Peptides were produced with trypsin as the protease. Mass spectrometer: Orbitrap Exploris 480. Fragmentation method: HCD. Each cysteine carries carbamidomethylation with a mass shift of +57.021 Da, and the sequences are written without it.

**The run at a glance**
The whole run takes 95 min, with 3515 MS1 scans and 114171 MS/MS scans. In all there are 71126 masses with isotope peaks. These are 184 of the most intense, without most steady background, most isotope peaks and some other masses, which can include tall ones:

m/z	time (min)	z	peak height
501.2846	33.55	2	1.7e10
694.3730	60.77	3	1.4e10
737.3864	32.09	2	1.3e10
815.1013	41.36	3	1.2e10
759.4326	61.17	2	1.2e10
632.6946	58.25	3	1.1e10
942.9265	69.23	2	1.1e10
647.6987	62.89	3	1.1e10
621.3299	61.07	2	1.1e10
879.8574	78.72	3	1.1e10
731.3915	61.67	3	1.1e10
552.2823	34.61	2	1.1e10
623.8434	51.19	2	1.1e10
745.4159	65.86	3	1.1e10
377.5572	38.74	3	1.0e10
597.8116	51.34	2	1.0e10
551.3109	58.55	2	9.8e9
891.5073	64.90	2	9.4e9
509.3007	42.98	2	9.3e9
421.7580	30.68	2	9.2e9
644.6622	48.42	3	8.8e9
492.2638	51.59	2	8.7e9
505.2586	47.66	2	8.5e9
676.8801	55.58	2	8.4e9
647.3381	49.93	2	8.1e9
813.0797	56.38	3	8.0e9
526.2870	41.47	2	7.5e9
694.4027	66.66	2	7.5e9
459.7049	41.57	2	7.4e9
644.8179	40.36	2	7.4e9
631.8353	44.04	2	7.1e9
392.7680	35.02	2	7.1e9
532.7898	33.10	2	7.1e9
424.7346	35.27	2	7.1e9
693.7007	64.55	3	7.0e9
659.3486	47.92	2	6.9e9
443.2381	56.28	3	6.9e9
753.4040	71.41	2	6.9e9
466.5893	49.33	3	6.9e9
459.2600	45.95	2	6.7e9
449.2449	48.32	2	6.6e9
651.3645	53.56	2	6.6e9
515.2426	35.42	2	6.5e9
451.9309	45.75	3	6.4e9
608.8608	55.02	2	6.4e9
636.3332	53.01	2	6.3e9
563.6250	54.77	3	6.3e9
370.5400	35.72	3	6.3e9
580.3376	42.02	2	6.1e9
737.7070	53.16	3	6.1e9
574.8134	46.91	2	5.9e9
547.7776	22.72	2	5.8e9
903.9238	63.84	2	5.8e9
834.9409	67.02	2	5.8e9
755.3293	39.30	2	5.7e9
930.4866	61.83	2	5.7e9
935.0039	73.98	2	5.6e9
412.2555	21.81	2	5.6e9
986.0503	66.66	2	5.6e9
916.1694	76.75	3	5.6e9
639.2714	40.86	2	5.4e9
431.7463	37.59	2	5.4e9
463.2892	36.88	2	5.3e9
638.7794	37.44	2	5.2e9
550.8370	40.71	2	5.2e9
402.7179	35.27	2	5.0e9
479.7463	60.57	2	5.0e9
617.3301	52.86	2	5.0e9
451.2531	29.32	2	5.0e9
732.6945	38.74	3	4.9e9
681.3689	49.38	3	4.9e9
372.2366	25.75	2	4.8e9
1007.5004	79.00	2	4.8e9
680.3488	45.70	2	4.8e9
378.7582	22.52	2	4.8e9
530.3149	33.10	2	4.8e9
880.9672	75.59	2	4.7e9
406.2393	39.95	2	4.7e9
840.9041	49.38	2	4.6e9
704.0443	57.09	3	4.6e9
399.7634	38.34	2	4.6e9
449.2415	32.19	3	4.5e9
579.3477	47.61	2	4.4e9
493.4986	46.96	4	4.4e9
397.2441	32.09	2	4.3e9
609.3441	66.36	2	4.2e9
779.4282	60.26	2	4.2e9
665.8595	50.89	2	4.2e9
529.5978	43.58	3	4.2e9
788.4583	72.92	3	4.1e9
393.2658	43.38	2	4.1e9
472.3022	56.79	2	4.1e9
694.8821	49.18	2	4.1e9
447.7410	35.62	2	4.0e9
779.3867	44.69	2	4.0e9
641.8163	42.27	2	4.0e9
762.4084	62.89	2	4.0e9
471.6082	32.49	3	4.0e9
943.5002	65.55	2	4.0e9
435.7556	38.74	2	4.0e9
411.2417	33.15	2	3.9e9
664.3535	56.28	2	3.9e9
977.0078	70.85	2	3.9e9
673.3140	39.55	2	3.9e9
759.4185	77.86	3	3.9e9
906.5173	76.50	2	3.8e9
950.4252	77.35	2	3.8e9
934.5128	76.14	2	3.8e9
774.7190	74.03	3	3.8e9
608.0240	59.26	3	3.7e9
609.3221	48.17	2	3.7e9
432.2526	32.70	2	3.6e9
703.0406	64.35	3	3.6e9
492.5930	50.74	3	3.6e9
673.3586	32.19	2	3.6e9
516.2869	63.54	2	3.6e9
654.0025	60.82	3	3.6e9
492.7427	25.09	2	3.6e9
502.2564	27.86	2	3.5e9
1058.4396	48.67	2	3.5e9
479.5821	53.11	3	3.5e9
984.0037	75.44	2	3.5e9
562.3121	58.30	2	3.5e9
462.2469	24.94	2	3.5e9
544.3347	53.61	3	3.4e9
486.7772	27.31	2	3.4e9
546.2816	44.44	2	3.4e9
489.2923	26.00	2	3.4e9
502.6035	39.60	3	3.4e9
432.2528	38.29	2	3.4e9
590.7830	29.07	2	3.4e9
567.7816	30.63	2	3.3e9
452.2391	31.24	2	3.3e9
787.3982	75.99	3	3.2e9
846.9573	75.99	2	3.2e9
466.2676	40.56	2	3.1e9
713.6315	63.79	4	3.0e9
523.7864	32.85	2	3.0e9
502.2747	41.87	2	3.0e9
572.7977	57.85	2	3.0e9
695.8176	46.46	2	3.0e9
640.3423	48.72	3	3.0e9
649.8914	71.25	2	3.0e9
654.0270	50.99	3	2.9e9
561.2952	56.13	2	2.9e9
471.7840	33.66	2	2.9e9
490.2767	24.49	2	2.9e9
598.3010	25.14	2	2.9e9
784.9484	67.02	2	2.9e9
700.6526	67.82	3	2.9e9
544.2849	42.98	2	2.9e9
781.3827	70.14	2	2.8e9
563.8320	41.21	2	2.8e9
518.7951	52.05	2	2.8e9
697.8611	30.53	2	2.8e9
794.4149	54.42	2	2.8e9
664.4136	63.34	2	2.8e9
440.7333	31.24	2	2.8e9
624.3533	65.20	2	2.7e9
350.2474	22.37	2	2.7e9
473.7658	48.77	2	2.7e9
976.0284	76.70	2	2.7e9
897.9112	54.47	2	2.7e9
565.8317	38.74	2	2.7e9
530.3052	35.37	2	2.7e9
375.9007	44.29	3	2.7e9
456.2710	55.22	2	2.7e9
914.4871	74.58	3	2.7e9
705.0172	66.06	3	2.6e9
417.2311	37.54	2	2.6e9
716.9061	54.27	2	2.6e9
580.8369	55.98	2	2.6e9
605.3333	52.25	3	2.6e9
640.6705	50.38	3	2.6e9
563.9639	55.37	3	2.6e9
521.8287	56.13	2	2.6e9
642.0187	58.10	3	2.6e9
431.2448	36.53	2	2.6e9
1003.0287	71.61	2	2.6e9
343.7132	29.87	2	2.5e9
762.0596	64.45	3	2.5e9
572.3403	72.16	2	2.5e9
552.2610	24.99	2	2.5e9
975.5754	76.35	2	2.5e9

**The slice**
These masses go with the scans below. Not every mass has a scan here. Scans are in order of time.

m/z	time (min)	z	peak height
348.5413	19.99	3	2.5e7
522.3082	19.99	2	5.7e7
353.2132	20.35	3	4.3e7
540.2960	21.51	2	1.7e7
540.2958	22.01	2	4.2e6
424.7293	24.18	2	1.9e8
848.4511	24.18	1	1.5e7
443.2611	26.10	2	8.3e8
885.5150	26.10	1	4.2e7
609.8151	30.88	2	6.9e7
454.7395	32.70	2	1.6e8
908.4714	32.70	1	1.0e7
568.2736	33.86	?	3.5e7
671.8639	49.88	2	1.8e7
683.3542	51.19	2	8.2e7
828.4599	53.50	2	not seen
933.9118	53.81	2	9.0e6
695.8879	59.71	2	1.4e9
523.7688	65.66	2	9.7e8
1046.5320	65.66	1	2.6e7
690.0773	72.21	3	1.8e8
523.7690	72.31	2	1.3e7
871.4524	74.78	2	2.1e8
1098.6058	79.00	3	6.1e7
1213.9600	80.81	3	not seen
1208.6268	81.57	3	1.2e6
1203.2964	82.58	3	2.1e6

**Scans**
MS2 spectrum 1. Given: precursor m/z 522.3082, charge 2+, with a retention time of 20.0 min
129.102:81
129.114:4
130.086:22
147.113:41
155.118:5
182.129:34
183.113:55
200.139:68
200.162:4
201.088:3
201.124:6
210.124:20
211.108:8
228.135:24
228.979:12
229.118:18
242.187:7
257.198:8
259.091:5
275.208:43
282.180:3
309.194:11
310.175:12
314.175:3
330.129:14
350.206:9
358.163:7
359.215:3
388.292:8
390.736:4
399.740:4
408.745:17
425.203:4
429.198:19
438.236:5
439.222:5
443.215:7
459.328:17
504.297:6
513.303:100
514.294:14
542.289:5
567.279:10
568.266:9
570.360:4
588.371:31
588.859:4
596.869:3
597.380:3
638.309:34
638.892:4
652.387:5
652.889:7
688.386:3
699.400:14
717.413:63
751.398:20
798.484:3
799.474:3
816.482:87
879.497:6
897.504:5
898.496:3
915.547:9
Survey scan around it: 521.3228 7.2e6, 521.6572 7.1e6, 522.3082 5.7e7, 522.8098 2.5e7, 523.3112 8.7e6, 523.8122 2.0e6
Likeliest peptide: none found

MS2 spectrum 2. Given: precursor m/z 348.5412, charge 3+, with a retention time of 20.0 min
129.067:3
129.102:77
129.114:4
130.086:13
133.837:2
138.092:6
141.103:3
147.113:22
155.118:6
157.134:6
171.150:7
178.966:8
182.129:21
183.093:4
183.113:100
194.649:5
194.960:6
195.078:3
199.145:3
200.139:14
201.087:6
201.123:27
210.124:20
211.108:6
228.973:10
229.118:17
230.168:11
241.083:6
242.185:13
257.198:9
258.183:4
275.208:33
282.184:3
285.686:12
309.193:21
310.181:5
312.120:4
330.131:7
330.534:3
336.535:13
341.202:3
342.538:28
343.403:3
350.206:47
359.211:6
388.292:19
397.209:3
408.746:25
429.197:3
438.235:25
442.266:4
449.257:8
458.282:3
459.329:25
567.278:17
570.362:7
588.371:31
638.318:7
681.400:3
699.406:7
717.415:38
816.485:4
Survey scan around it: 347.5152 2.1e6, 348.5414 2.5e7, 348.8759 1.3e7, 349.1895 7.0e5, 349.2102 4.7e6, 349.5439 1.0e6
Likeliest peptide: unidentified

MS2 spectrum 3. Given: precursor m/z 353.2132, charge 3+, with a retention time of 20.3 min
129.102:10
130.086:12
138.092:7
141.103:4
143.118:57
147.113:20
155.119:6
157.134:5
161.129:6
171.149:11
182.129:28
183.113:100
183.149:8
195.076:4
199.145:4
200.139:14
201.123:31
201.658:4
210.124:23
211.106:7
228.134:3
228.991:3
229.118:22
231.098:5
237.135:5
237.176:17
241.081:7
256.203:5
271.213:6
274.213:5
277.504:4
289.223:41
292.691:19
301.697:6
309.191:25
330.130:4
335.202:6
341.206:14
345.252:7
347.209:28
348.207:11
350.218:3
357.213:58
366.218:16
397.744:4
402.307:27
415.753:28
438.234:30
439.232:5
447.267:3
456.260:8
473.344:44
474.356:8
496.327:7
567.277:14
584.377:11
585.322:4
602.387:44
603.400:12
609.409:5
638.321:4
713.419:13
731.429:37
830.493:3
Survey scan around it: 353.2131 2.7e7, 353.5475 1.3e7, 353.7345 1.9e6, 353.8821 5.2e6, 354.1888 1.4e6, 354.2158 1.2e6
Likeliest peptide: no confident match

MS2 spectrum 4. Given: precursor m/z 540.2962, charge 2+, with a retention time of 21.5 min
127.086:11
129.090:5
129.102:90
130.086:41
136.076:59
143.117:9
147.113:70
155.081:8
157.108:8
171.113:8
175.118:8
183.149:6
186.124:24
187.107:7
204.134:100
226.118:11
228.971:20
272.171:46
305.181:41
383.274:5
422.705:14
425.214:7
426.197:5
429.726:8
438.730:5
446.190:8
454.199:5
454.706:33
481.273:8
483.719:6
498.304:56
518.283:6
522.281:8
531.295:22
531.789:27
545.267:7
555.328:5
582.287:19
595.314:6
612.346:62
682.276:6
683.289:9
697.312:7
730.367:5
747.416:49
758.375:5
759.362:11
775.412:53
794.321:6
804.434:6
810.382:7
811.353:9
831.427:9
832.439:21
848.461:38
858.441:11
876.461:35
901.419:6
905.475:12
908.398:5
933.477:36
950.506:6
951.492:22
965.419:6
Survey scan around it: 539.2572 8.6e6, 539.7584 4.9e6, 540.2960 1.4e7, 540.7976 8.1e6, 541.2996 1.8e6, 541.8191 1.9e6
Likeliest peptide: RIIDGGYTGK [confident]
Ion assignments:
129.102 → y1-H2O
130.086 → y1-NH3
136.076 → immonium Y
147.113 → y1
186.124 → y2-H2O
187.107 → y2-NH3
204.134 → y2
305.181 → y3
383.274 → b3
429.726 → b8-H2O^2
438.730 → b8^2
481.273 → b4-NH3
498.304 → b4
531.295 → parent-H2O^2
531.789 → parent-NH3^2
555.328 → b5
582.287 → y6
595.314 → b6-NH3
612.346 → b6
697.312 → y7
747.416 → a7
758.375 → b7-NH3
775.412 → b7
848.461 → a8
858.441 → b8-H2O
876.461 → b8
905.475 → y9-H2O
933.477 → b9

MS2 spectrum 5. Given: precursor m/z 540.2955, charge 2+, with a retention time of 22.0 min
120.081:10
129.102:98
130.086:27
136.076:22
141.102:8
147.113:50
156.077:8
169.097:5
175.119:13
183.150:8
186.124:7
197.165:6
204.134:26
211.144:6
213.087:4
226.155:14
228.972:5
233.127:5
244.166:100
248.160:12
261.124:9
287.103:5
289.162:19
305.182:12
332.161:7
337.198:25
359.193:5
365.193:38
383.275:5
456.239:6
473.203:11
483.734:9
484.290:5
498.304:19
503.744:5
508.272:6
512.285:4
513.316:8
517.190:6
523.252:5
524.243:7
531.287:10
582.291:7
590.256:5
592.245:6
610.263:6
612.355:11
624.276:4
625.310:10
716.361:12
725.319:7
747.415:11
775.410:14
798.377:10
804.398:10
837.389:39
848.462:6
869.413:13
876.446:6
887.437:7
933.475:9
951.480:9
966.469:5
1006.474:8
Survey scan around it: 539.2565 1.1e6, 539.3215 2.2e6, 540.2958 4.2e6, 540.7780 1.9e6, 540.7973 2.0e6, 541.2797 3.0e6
The same precursor as scan 4. The peaks in common include scan 4's b6, b7, b8, b9, y1, y2, y3 and y6.
Likeliest peptide: RIIDGGYTGK [confident]
Ion assignments:
129.102 → y1-H2O
130.086 → y1-NH3
136.076 → immonium Y
147.113 → y1
186.124 → y2-H2O
204.134 → y2
305.182 → y3
383.275 → b3
498.304 → b4
531.287 → parent-H2O^2
582.291 → y6
612.355 → b6
747.415 → a7
775.410 → b7
848.462 → a8
876.446 → b8
933.475 → b9
Another precursor seems to contribute: GGIHPYPDPK, 2+, precursor 540.78. Ions: y2 244.166, y3 359.193, b4 365.193, b6 625.310, y6 716.361, b8 837.389

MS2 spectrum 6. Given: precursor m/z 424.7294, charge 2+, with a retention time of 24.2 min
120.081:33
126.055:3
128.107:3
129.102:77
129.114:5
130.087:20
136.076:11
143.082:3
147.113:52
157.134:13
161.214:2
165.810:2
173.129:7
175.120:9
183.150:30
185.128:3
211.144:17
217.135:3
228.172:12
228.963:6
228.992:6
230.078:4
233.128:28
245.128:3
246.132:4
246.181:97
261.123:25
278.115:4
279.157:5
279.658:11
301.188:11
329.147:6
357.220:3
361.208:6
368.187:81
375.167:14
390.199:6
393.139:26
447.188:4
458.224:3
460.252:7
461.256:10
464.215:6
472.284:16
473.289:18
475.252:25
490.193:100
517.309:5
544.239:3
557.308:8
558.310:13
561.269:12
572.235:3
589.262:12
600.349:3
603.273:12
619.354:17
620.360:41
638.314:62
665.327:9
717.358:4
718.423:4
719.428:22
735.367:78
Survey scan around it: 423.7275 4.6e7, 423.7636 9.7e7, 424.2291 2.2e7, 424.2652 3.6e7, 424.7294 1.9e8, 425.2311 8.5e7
Likeliest peptide: LPYNDVK [confident]
Ion assignments:
129.102 → y1-H2O
130.087 → y1-NH3
136.076 → immonium Y
147.113 → y1
183.150 → a2
211.144 → b2
228.172 → y2-H2O
230.078 → internal-ND
233.128 → internal-PY-CO
246.181 → y2
261.123 → internal-PY
278.115 → internal-YN
329.147 → internal-NDV
361.208 → y3
368.187 → y6^2
375.167 → internal-PYN
393.139 → internal-YND
458.224 → y4-NH3
475.252 → y4
490.193 → internal-PYND
589.262 → internal-PYNDV
603.273 → b5
638.314 → y5
717.358 → y6-H2O
735.367 → y6

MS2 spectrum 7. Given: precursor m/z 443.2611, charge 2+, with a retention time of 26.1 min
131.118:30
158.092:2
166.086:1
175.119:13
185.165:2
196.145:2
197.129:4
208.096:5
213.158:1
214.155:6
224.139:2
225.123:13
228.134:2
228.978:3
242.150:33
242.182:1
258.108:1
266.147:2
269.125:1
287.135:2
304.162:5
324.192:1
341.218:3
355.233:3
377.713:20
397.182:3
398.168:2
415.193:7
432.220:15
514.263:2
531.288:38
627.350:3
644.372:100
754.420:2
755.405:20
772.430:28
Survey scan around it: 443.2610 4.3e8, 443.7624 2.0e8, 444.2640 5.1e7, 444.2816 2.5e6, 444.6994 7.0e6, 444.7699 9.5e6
Likeliest peptide: IQIVQER [confident]
Ion assignments:
158.092 → y1-NH3
175.119 → y1
185.165 → internal-IV-CO
213.158 → internal-IV
214.155 → a2
224.139 → b2-H2O
225.123 → b2-NH3
228.134 → internal-VQ
242.150 → b2
258.108 → internal-QE
266.147 → y4^2
287.135 → y2-NH3
304.162 → y2
341.218 → internal-QIV
355.233 → b3
377.713 → y6-H2O^2
415.193 → y3-NH3
432.220 → y3
514.263 → y4-NH3
531.288 → y4
627.350 → y5-NH3
644.372 → y5
754.420 → y6-H2O
755.405 → y6-NH3
772.430 → y6

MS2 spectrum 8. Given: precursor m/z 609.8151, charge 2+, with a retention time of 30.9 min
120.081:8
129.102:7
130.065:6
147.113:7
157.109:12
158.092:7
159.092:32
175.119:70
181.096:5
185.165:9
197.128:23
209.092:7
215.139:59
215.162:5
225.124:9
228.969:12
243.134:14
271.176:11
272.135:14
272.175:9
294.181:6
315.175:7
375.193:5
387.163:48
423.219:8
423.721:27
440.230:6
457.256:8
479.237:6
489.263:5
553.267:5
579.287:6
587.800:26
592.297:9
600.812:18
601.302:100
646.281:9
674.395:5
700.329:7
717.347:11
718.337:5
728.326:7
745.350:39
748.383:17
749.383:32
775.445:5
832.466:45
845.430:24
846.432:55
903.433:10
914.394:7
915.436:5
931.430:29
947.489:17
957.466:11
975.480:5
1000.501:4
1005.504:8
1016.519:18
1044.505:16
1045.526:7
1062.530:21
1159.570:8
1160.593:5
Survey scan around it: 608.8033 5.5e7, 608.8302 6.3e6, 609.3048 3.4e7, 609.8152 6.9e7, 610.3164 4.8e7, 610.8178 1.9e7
Likeliest peptide: RDDGTTVWIR [confident]
Ion assignments:
157.109 → y1-H2O
158.092 → y1-NH3
159.092 → immonium W
175.119 → y1
271.176 → y2-NH3
272.135 → b2
387.163 → b3
457.256 → y3-NH3
600.812 → parent-H2O^2
601.302 → parent-NH3^2
646.281 → b6
674.395 → y5
728.326 → b7-NH3
745.350 → b7
775.445 → y6
832.466 → y7
903.433 → a8
914.394 → b8-NH3
931.430 → b8
947.489 → y8
1016.519 → a9
1044.505 → b9
1062.530 → y9

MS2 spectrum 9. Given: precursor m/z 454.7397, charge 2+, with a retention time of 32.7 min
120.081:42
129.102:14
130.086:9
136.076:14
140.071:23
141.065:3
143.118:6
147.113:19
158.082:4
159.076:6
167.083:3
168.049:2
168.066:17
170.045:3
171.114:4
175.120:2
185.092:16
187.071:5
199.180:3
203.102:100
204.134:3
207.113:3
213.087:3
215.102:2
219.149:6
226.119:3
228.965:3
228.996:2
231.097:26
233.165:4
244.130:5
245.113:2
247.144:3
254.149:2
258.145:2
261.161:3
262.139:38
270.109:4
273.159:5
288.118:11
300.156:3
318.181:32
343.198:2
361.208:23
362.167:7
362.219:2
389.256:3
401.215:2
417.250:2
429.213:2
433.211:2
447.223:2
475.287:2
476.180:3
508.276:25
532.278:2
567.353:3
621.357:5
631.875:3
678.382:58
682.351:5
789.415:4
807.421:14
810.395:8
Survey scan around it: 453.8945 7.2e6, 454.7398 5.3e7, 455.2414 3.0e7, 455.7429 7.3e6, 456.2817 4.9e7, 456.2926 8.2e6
Likeliest peptide: TEGLFVDK [confident]
Ion assignments:
120.081 → immonium F
129.102 → y1-H2O
130.086 → y1-NH3
143.118 → internal-GL-CO
147.113 → y1
159.076 → internal-EG-CO
171.114 → internal-GL
187.071 → internal-EG
203.102 → a2
213.087 → b2-H2O
215.102 → internal-VD
219.149 → internal-FV-CO
231.097 → b2
233.165 → internal-LF-CO
244.130 → y2-H2O
245.113 → y2-NH3
247.144 → internal-FV
261.161 → internal-LF
262.139 → y2
270.109 → b3-H2O
288.118 → b3
300.156 → internal-EGL
318.181 → internal-GLF
343.198 → y3-H2O
361.208 → y3
417.250 → internal-GLFV
447.223 → internal-EGLF
508.276 → y4
621.357 → y5
678.382 → y6
789.415 → y7-H2O
807.421 → y7

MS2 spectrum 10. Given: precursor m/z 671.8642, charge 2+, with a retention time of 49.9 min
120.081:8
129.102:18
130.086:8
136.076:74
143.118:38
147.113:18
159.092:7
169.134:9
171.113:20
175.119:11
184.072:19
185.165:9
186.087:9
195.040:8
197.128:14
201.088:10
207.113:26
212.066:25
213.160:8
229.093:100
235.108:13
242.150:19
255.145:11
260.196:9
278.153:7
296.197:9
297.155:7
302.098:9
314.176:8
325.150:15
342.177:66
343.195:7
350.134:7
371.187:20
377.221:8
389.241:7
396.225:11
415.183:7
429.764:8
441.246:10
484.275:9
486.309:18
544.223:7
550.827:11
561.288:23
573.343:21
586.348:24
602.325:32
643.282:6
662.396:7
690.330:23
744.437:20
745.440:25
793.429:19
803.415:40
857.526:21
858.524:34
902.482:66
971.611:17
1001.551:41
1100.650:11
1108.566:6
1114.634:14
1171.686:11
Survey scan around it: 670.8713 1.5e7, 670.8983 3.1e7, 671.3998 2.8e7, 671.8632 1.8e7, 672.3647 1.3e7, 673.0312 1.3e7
Likeliest peptide: NNLVVVE[Methyl]GDELK [doubtful]
Ion assignments:
129.102 → y1-H2O
130.086 → y1-NH3
147.113 → y1
212.066 → b2-NH3
229.093 → b2
260.196 → y2
302.098 → internal-GDE
325.150 → b3-NH3
342.177 → b3
389.241 → y3
415.183 → internal-VE[Methyl]GD
441.246 → b4
561.288 → y5
803.415 → y7
902.482 → y8
1001.551 → y9
1114.634 → y10

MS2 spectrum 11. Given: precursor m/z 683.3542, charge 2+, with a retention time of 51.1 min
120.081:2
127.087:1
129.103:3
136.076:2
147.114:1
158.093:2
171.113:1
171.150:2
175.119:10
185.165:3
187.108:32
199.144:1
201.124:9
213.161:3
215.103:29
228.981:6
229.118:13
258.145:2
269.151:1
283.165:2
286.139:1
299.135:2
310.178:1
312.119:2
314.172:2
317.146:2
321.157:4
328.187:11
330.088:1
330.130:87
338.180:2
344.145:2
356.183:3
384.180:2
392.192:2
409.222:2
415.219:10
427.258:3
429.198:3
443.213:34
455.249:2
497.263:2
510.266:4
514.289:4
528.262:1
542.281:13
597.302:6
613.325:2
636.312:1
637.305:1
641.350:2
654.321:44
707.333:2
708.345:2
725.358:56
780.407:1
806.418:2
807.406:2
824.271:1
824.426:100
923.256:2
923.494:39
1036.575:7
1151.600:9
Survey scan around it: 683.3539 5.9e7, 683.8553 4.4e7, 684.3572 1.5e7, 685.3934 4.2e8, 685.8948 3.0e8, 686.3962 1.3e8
Likeliest peptide: DVDLVVAGSTAYR [confident]
Ion assignments:
136.076 → immonium Y
158.093 → y1-NH3
171.113 → internal-VA
171.150 → internal-VV-CO
175.119 → y1
185.165 → internal-LV-CO
187.108 → a2
199.144 → internal-VV
201.124 → internal-DL-CO
213.161 → internal-LV
215.103 → b2
229.118 → internal-DL
312.119 → b3-H2O
317.146 → internal-AGST
321.157 → y2-NH3
328.187 → internal-VDL
330.130 → b3
338.180 → y2
392.192 → y3-NH3
409.222 → y3
415.219 → a4
427.258 → internal-VDLV
443.213 → b4
510.266 → y4
514.289 → a5
542.281 → b5
597.302 → y5
636.312 → y6-H2O
641.350 → b6
654.321 → y6
725.358 → y7
806.418 → y8-H2O
807.406 → y8-NH3
824.426 → y8
923.494 → y9
1036.575 → y10
1151.600 → y11

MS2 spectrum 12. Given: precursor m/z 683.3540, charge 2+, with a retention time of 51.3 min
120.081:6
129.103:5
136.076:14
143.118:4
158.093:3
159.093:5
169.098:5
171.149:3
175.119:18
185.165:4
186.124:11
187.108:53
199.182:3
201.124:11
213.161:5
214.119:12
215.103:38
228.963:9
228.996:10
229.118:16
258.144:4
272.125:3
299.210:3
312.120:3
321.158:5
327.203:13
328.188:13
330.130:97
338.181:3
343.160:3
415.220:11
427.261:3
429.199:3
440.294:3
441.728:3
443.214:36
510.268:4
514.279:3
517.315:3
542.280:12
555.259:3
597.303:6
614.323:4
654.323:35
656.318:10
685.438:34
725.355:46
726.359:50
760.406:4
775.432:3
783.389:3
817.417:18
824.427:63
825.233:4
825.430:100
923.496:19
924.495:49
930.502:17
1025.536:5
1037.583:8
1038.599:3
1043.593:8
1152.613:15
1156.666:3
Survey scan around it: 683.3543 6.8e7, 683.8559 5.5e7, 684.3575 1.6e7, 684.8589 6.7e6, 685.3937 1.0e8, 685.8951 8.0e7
The same precursor as scan 11 and at about the same time. Shared peaks include scan 11's y1, y2, y4, y5, y6, y7, y8 and y9.
Likeliest peptide: DVDLVVAGSTAYR [confident]
Ion assignments:
136.076 → immonium Y
158.093 → y1-NH3
175.119 → y1
185.165 → internal-LV-CO
187.108 → a2
201.124 → internal-DL-CO
213.161 → internal-LV
215.103 → b2
229.118 → internal-DL
312.120 → b3-H2O
321.158 → y2-NH3
327.203 → internal-VVAG
328.188 → internal-VDL
330.130 → b3
338.181 → y2
415.220 → a4
443.214 → b4
510.268 → y4
542.280 → b5
597.303 → y5
654.323 → y6
725.355 → y7
824.427 → y8
923.496 → y9

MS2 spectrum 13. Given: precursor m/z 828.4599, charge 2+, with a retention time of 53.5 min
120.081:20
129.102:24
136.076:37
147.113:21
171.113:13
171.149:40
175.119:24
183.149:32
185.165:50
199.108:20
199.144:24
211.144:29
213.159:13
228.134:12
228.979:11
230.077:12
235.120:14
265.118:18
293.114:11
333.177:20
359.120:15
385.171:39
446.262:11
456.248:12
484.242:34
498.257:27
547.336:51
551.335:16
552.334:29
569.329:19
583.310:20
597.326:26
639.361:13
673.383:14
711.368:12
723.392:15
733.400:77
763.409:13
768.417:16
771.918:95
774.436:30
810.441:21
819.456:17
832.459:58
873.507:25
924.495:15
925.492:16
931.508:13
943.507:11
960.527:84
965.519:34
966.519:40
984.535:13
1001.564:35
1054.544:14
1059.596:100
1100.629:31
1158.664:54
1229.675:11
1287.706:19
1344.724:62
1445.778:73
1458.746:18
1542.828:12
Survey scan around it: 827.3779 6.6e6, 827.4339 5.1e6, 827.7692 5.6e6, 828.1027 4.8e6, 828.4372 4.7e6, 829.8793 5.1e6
Likeliest peptide: LPTGEVVQVGEPFRK [confident]
Ion assignments:
120.081 → immonium F
129.102 → y1-H2O
147.113 → y1
171.113 → internal-PT-CO
171.149 → internal-VV-CO
183.149 → a2
199.108 → internal-PT
199.144 → internal-VV
211.144 → b2
228.134 → internal-VQ
385.171 → internal-PTGE
456.248 → internal-EVVQ
484.242 → internal-PTGEV
498.257 → b5
547.336 → y4
569.329 → a6
583.310 → internal-PTGEVV
597.326 → b6
723.392 → y13^2
733.400 → y6
763.409 → y14-NH3^2
771.918 → y14^2
819.456 → parent-H2O^2
943.507 → y8-NH3
960.527 → y8
1059.596 → y9
1158.664 → y10
1287.706 → y11
1344.724 → y12
1445.778 → y13
1542.828 → y14

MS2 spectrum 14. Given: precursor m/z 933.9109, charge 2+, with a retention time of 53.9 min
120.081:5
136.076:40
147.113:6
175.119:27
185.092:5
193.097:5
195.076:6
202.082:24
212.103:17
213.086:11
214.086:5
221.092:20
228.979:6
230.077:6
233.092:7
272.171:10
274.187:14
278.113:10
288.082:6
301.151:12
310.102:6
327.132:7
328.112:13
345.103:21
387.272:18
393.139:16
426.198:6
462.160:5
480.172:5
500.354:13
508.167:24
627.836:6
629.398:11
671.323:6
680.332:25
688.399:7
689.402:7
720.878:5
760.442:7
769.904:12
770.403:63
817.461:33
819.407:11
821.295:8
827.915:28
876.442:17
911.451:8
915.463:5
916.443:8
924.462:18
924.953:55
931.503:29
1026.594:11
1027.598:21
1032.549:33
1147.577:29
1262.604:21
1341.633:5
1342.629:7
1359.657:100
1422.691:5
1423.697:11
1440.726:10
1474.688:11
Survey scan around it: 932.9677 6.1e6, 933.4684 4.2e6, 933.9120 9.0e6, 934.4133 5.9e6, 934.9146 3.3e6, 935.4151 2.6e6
Likeliest peptide: none found

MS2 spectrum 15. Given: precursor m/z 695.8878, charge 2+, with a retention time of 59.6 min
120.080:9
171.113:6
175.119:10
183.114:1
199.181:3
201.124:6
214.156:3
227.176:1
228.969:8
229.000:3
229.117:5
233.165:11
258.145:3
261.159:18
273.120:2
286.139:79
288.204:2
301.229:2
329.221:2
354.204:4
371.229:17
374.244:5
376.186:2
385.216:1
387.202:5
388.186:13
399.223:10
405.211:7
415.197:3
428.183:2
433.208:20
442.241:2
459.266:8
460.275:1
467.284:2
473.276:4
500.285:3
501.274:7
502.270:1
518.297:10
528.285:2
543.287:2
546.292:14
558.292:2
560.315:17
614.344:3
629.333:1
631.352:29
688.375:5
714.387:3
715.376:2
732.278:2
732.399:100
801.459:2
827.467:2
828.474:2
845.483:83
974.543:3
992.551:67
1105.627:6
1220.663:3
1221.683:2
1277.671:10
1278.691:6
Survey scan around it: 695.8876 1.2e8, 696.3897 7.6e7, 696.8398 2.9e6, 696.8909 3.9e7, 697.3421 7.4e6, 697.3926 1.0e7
Likeliest peptide: IGDLFITATGNIR [confident]
Ion assignments:
120.080 → immonium F
171.113 → b2
175.119 → y1
201.124 → internal-DL-CO
229.117 → internal-DL
233.165 → internal-LF-CO
258.145 → a3
261.159 → internal-LF
273.120 → internal-TGN
286.139 → b3
288.204 → y2
371.229 → a4
374.244 → internal-LFI
376.186 → internal-DLF
385.216 → y3-NH3
399.223 → b4
433.208 → internal-GDLF
442.241 → y4-NH3
459.266 → y4
518.297 → a5
528.285 → b5-H2O
543.287 → y5-NH3
546.292 → b5
560.315 → y5
631.352 → y6
714.387 → y7-H2O
715.376 → y7-NH3
732.399 → y7
827.467 → y8-H2O
845.483 → y8
974.543 → y9-H2O
992.551 → y9
1105.627 → y10
1220.663 → y11

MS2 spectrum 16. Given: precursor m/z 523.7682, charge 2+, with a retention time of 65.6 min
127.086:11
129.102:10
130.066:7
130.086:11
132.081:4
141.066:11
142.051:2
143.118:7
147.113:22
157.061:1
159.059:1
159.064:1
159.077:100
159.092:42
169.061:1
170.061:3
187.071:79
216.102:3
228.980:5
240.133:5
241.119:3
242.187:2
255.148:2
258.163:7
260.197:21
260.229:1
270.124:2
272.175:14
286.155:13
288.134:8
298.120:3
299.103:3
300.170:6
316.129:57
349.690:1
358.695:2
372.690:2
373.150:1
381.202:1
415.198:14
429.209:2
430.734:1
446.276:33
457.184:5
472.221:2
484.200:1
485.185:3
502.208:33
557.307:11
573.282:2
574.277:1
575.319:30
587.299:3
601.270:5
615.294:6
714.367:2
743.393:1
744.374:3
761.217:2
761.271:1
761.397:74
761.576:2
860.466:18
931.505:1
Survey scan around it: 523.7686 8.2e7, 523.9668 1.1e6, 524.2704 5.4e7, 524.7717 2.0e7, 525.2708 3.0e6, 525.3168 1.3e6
Likeliest peptide: DAVWEWIK [confident]
Ion assignments:
129.102 → y1-H2O
130.086 → y1-NH3
147.113 → y1
159.077 → a2
159.092 → immonium W
169.061 → b2-H2O
187.071 → b2
242.187 → y2-H2O
260.197 → y2
272.175 → internal-WI-CO
286.155 → internal-VW
288.134 → internal-WE-CO
298.120 → internal-WE-H2O
300.170 → internal-WI
316.129 → internal-WE
372.690 → y5-NH3^2
381.202 → y5^2
415.198 → internal-VWE
430.734 → y6^2
446.276 → y3
472.221 → b4
484.200 → internal-WEW-H2O
502.208 → internal-WEW
557.307 → y4-H2O
575.319 → y4
615.294 → internal-WEWI
743.393 → y5-H2O
744.374 → y5-NH3
761.397 → y5
860.466 → y6
931.505 → y7

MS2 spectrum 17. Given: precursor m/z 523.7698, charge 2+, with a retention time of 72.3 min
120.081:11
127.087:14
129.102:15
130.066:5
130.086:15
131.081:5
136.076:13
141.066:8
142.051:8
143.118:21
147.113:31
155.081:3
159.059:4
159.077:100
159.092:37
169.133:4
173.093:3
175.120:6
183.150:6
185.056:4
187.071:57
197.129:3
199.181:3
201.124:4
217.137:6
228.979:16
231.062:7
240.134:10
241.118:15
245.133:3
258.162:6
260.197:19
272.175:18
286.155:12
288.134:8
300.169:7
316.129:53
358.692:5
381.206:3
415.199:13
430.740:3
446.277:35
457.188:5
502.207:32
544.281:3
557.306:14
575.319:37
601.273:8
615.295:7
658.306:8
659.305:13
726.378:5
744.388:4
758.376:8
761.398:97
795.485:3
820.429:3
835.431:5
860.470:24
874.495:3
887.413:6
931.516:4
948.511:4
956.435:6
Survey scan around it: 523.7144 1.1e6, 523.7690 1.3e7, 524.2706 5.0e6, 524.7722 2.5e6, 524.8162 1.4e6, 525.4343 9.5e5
The same precursor as scan 16, but 7 min later. Shared peaks include that scan's y2, y3, y4, y5, y5^2, y6, y6^2 and y7.
Likeliest peptide: DAVWEWIK [confident]
Ion assignments:
129.102 → y1-H2O
130.086 → y1-NH3
147.113 → y1
159.077 → a2
159.092 → immonium W
187.071 → b2
258.162 → internal-VW-CO
260.197 → y2
272.175 → internal-WI-CO
286.155 → internal-VW
288.134 → internal-WE-CO
300.169 → internal-WI
316.129 → internal-WE
381.206 → y5^2
415.199 → internal-VWE
430.740 → y6^2
446.277 → y3
502.207 → internal-WEW
557.306 → y4-H2O
575.319 → y4
615.295 → internal-WEWI
761.398 → y5
860.470 → y6
931.516 → y7

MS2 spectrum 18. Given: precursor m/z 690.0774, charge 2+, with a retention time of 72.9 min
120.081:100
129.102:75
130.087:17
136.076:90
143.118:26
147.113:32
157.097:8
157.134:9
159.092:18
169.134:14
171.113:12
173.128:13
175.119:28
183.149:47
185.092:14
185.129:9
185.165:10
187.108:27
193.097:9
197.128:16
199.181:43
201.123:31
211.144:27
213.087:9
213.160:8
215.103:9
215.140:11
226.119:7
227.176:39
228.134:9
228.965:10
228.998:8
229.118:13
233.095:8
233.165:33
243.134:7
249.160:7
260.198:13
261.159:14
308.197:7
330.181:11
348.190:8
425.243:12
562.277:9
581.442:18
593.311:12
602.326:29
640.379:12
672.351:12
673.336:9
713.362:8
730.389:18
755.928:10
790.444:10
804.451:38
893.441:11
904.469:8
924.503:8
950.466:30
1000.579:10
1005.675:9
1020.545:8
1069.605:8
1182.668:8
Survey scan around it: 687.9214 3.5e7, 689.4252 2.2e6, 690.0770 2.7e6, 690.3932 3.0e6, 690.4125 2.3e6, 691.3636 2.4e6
Likeliest peptide: no confident match

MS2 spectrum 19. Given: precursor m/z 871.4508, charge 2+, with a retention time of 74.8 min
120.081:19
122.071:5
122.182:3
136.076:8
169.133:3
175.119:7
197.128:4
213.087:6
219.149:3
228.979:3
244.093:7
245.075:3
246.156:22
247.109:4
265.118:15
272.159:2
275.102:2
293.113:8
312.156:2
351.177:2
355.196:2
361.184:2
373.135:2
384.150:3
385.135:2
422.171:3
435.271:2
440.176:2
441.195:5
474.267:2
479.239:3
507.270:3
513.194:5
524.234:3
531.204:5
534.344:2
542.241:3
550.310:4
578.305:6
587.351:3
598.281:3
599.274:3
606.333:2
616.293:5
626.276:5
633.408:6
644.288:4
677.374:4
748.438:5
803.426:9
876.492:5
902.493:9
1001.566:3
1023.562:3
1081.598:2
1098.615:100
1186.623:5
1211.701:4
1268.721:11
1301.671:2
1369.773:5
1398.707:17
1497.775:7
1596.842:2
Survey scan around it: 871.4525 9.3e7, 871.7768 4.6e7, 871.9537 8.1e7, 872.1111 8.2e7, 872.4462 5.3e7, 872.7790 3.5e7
Likeliest peptide: AGDETGLPVVSEILDAR [confident]
Ion assignments:
169.133 → internal-PV-CO
175.119 → y1
197.128 → internal-PV
244.093 → b3
245.075 → internal-DE
246.156 → y2
272.159 → internal-TGL
361.184 → y3
373.135 → b4
474.267 → y4
513.194 → b6-H2O
531.204 → b6
587.351 → y5
616.293 → a7
626.276 → b7-H2O
644.288 → b7
803.426 → y7
902.493 → y8
1001.566 → y9
1081.598 → y10-NH3
1098.615 → y10
1211.701 → y11
1268.721 → y12
1369.773 → y13

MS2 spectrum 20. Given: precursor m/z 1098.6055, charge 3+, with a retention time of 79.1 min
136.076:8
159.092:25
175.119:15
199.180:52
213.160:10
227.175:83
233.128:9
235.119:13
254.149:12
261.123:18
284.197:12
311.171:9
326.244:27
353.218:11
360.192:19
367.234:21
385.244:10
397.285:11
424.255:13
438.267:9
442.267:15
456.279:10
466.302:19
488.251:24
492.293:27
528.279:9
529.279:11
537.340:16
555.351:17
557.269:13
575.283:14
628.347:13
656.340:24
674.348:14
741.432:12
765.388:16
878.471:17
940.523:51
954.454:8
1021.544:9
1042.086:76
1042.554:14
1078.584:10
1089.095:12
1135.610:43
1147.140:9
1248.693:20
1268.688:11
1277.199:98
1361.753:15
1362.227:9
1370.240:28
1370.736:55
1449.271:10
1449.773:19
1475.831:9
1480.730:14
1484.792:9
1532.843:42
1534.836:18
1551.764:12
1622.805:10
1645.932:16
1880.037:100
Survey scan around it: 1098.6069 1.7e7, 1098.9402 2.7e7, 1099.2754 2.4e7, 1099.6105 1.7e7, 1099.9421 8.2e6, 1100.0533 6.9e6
Likeliest peptide: ILVASAWPYVQSVPHLGNLIGSILSADVFAR [confident]
Ion assignments:
136.076 → immonium Y
159.092 → immonium W
175.119 → y1
199.180 → a2
213.160 → internal-LV
227.175 → b2
233.128 → internal-PY-CO
235.119 → internal-PH
261.123 → internal-PY
284.197 → internal-LVA
326.244 → b3
360.192 → internal-PYV
385.244 → internal-ILSA
397.285 → b4
466.302 → b5-H2O
488.251 → internal-PYVQ
492.293 → y4
537.340 → b6-H2O
555.351 → b6
575.283 → internal-PYVQS
674.348 → internal-PYVQSV
741.432 → b7
765.388 → y7
878.471 → y8
940.523 → y18^2
1078.584 → y10
1089.095 → y21-NH3^2
1135.610 → y11
1147.140 → y22^2
1248.693 → y12
1268.688 → y24-NH3^2
1277.199 → y24^2
1370.240 → y25^2
1370.736 → y25^2 isotope
1449.271 → y27^2
1449.773 → y27^2 isotope
1475.831 → y14
1484.792 → y28^2
1532.843 → y15
1645.932 → y16
1880.037 → y18
Another precursor seems to contribute: ELGLYAAGQDLLSDSFSGNLK, 2+, precursor 1099.55. Ions: y9 954.454, y14 1480.730, y15 1551.764, y16 1622.805

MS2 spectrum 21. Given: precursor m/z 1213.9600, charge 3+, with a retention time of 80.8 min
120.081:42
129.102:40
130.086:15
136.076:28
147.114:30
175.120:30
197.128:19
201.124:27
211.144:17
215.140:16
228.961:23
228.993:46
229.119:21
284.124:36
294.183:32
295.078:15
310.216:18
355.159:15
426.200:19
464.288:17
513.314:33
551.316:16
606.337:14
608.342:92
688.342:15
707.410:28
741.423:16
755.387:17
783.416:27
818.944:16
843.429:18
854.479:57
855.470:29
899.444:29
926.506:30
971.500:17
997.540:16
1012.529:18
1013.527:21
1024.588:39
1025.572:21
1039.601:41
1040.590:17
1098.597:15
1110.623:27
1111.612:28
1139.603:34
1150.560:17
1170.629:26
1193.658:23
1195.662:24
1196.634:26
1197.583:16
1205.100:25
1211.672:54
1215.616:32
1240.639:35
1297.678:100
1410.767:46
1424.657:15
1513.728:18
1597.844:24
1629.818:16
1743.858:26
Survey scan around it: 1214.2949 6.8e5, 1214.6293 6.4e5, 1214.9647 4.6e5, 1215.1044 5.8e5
Likeliest peptide: LPVVNFAAGGIATPADAALM[Oxidation]M[Oxidation]WLGTDGIFVGSGIFK [confident]
Ion assignments:
120.081 → immonium F
129.102 → y1-H2O
130.086 → y1-NH3
147.114 → y1
197.128 → internal-PV
211.144 → b2
284.124 → internal-PAD
294.183 → y2
295.078 → internal-M[Oxidation]M[Oxidation]
310.216 → b3
355.159 → internal-PADA
426.200 → internal-PADAA
464.288 → y4
551.316 → y5
608.342 → y6
707.410 → y7
741.423 → b7
854.479 → y8
926.506 → b10
1024.588 → y10
1039.601 → b11
1110.623 → b12
1139.603 → y11
1193.658 → b13-H2O
1211.672 → b13
1240.639 → y12
1297.678 → y13
1410.767 → y14
1743.858 → y16

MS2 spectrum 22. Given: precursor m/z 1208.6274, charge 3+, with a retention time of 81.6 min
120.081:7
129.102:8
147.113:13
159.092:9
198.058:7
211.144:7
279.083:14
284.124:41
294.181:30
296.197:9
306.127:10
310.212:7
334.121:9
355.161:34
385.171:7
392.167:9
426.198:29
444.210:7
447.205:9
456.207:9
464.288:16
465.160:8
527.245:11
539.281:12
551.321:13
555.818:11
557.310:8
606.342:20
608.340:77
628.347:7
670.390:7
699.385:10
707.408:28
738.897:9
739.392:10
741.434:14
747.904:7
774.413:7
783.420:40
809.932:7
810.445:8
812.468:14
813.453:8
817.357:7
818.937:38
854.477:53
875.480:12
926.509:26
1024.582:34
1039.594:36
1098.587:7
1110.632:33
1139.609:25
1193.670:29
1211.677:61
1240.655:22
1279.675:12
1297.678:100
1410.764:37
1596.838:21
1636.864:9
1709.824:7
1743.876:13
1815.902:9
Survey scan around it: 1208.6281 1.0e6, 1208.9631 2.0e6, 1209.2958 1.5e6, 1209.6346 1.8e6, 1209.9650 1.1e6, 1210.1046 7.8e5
Against scan 21, the neutral mass is about 16.00 Da lighter. Recurring here: scan 21's y7, y8, y10, y11, y12, y13, y14 and y16.
Likeliest peptide: LPVVNFAAGGIATPADAALMM[Oxidation]WLGTDGIFVGSGIFK [fairly confident]
Ion assignments:
120.081 → immonium F
129.102 → y1-H2O
147.113 → y1
159.092 → immonium W
211.144 → b2
279.083 → internal-MM[Oxidation]
284.124 → internal-PAD
294.181 → y2
296.197 → internal-PVV
306.127 → internal-M[Oxidation]W-CO
310.212 → b3
334.121 → internal-M[Oxidation]W
355.161 → internal-PADA
385.171 → internal-TPAD
392.167 → internal-LMM[Oxidation]
426.198 → internal-PADAA
447.205 → internal-M[Oxidation]WL
464.288 → y4
465.160 → internal-MM[Oxidation]W
539.281 → internal-PADAAL
551.321 → y5
557.310 → internal-PVVNF
608.340 → y6
628.347 → internal-PVVNFA
670.390 → b6
707.408 → y7
741.434 → b7
812.468 → b8
854.477 → y8
926.509 → b10
1024.582 → y10
1039.594 → b11
1110.632 → b12
1139.609 → y11
1193.670 → b13-H2O
1211.677 → b13
1240.655 → y12
1279.675 → y13-H2O
1297.678 → y13
1410.764 → y14
1596.838 → y15
1636.864 → b18
1743.876 → y16

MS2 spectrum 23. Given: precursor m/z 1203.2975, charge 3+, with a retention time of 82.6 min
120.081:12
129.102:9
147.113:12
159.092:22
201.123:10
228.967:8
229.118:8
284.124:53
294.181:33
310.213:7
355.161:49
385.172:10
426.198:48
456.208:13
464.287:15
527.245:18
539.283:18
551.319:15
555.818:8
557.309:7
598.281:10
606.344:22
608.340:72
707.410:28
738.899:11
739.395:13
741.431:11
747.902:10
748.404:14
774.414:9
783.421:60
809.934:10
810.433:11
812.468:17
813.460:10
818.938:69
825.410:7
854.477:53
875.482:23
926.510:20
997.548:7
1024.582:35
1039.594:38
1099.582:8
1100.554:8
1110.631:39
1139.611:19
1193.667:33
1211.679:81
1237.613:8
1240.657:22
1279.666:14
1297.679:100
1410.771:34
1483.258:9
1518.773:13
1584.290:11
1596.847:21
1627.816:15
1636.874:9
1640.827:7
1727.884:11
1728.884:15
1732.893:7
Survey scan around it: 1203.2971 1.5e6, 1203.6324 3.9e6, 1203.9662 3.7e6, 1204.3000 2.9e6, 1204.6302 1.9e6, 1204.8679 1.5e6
Compared with scan 22, the neutral mass is about 15.99 Da lighter. The peaks in common include scan 22's y7, y8, y10, y11, y12, y13, y14 and y15. Moved by the same mass: that scan's y16 to 1727.884.
Likeliest peptide: LPVVNFAAGGIATPADAALMMWLGTDGIFVGSGIFK [confident]
Ion assignments:
120.081 → immonium F
129.102 → y1-H2O
147.113 → y1
159.092 → immonium W
284.124 → internal-PAD
294.181 → y2
310.213 → b3
355.161 → internal-PADA
385.172 → internal-TPAD
426.198 → internal-PADAA
464.287 → y4
539.283 → internal-PADAAL
551.319 → y5
557.309 → internal-PVVNF
608.340 → y6
707.410 → y7
741.431 → b7
812.468 → b8
854.477 → y8
926.510 → b10
1024.582 → y10
1039.594 → b11
1110.631 → b12
1139.611 → y11
1193.667 → b13-H2O
1211.679 → b13
1240.657 → y12
1279.666 → y13-H2O
1297.679 → y13
1410.771 → y14
1596.847 → y15
1636.874 → b18
1640.827 → y33-H2O^2
1727.884 → y16
1728.884 → y16 isotope

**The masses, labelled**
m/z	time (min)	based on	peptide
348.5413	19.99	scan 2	no label
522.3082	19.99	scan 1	no label
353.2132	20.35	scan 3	no label
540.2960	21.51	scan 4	RIIDGGYTGK
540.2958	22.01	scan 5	RIIDGGYTGK
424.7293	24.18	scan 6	LPYNDVK
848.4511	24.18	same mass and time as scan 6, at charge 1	LPYNDVK
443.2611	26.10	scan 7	IQIVQER
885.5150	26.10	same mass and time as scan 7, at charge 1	IQIVQER
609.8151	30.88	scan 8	RDDGTTVWIR
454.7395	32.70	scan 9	TEGLFVDK
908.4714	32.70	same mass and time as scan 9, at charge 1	TEGLFVDK
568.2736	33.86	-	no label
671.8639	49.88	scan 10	NNLVVVE[Methyl]GDELK (only a guess)
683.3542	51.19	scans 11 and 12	DVDLVVAGSTAYR
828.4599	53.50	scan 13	LPTGEVVQVGEPFRK
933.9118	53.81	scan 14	no label
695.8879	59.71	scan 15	IGDLFITATGNIR
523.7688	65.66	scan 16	DAVWEWIK
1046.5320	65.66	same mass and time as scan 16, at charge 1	DAVWEWIK
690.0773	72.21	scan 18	no label
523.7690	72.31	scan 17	DAVWEWIK
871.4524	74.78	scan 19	AGDETGLPVVSEILDAR
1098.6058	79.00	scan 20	ILVASAWPYVQSVPHLGNLIGSILSADVFAR
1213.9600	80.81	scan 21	LPVVNFAAGGIATPADAALM[Oxidation]M[Oxidation]WLGTDGIFVGSGIFK
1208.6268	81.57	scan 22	LPVVNFAAGGIATPADAALMM[Oxidation]WLGTDGIFVGSGIFK
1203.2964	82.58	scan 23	LPVVNFAAGGIATPADAALMMWLGTDGIFVGSGIFK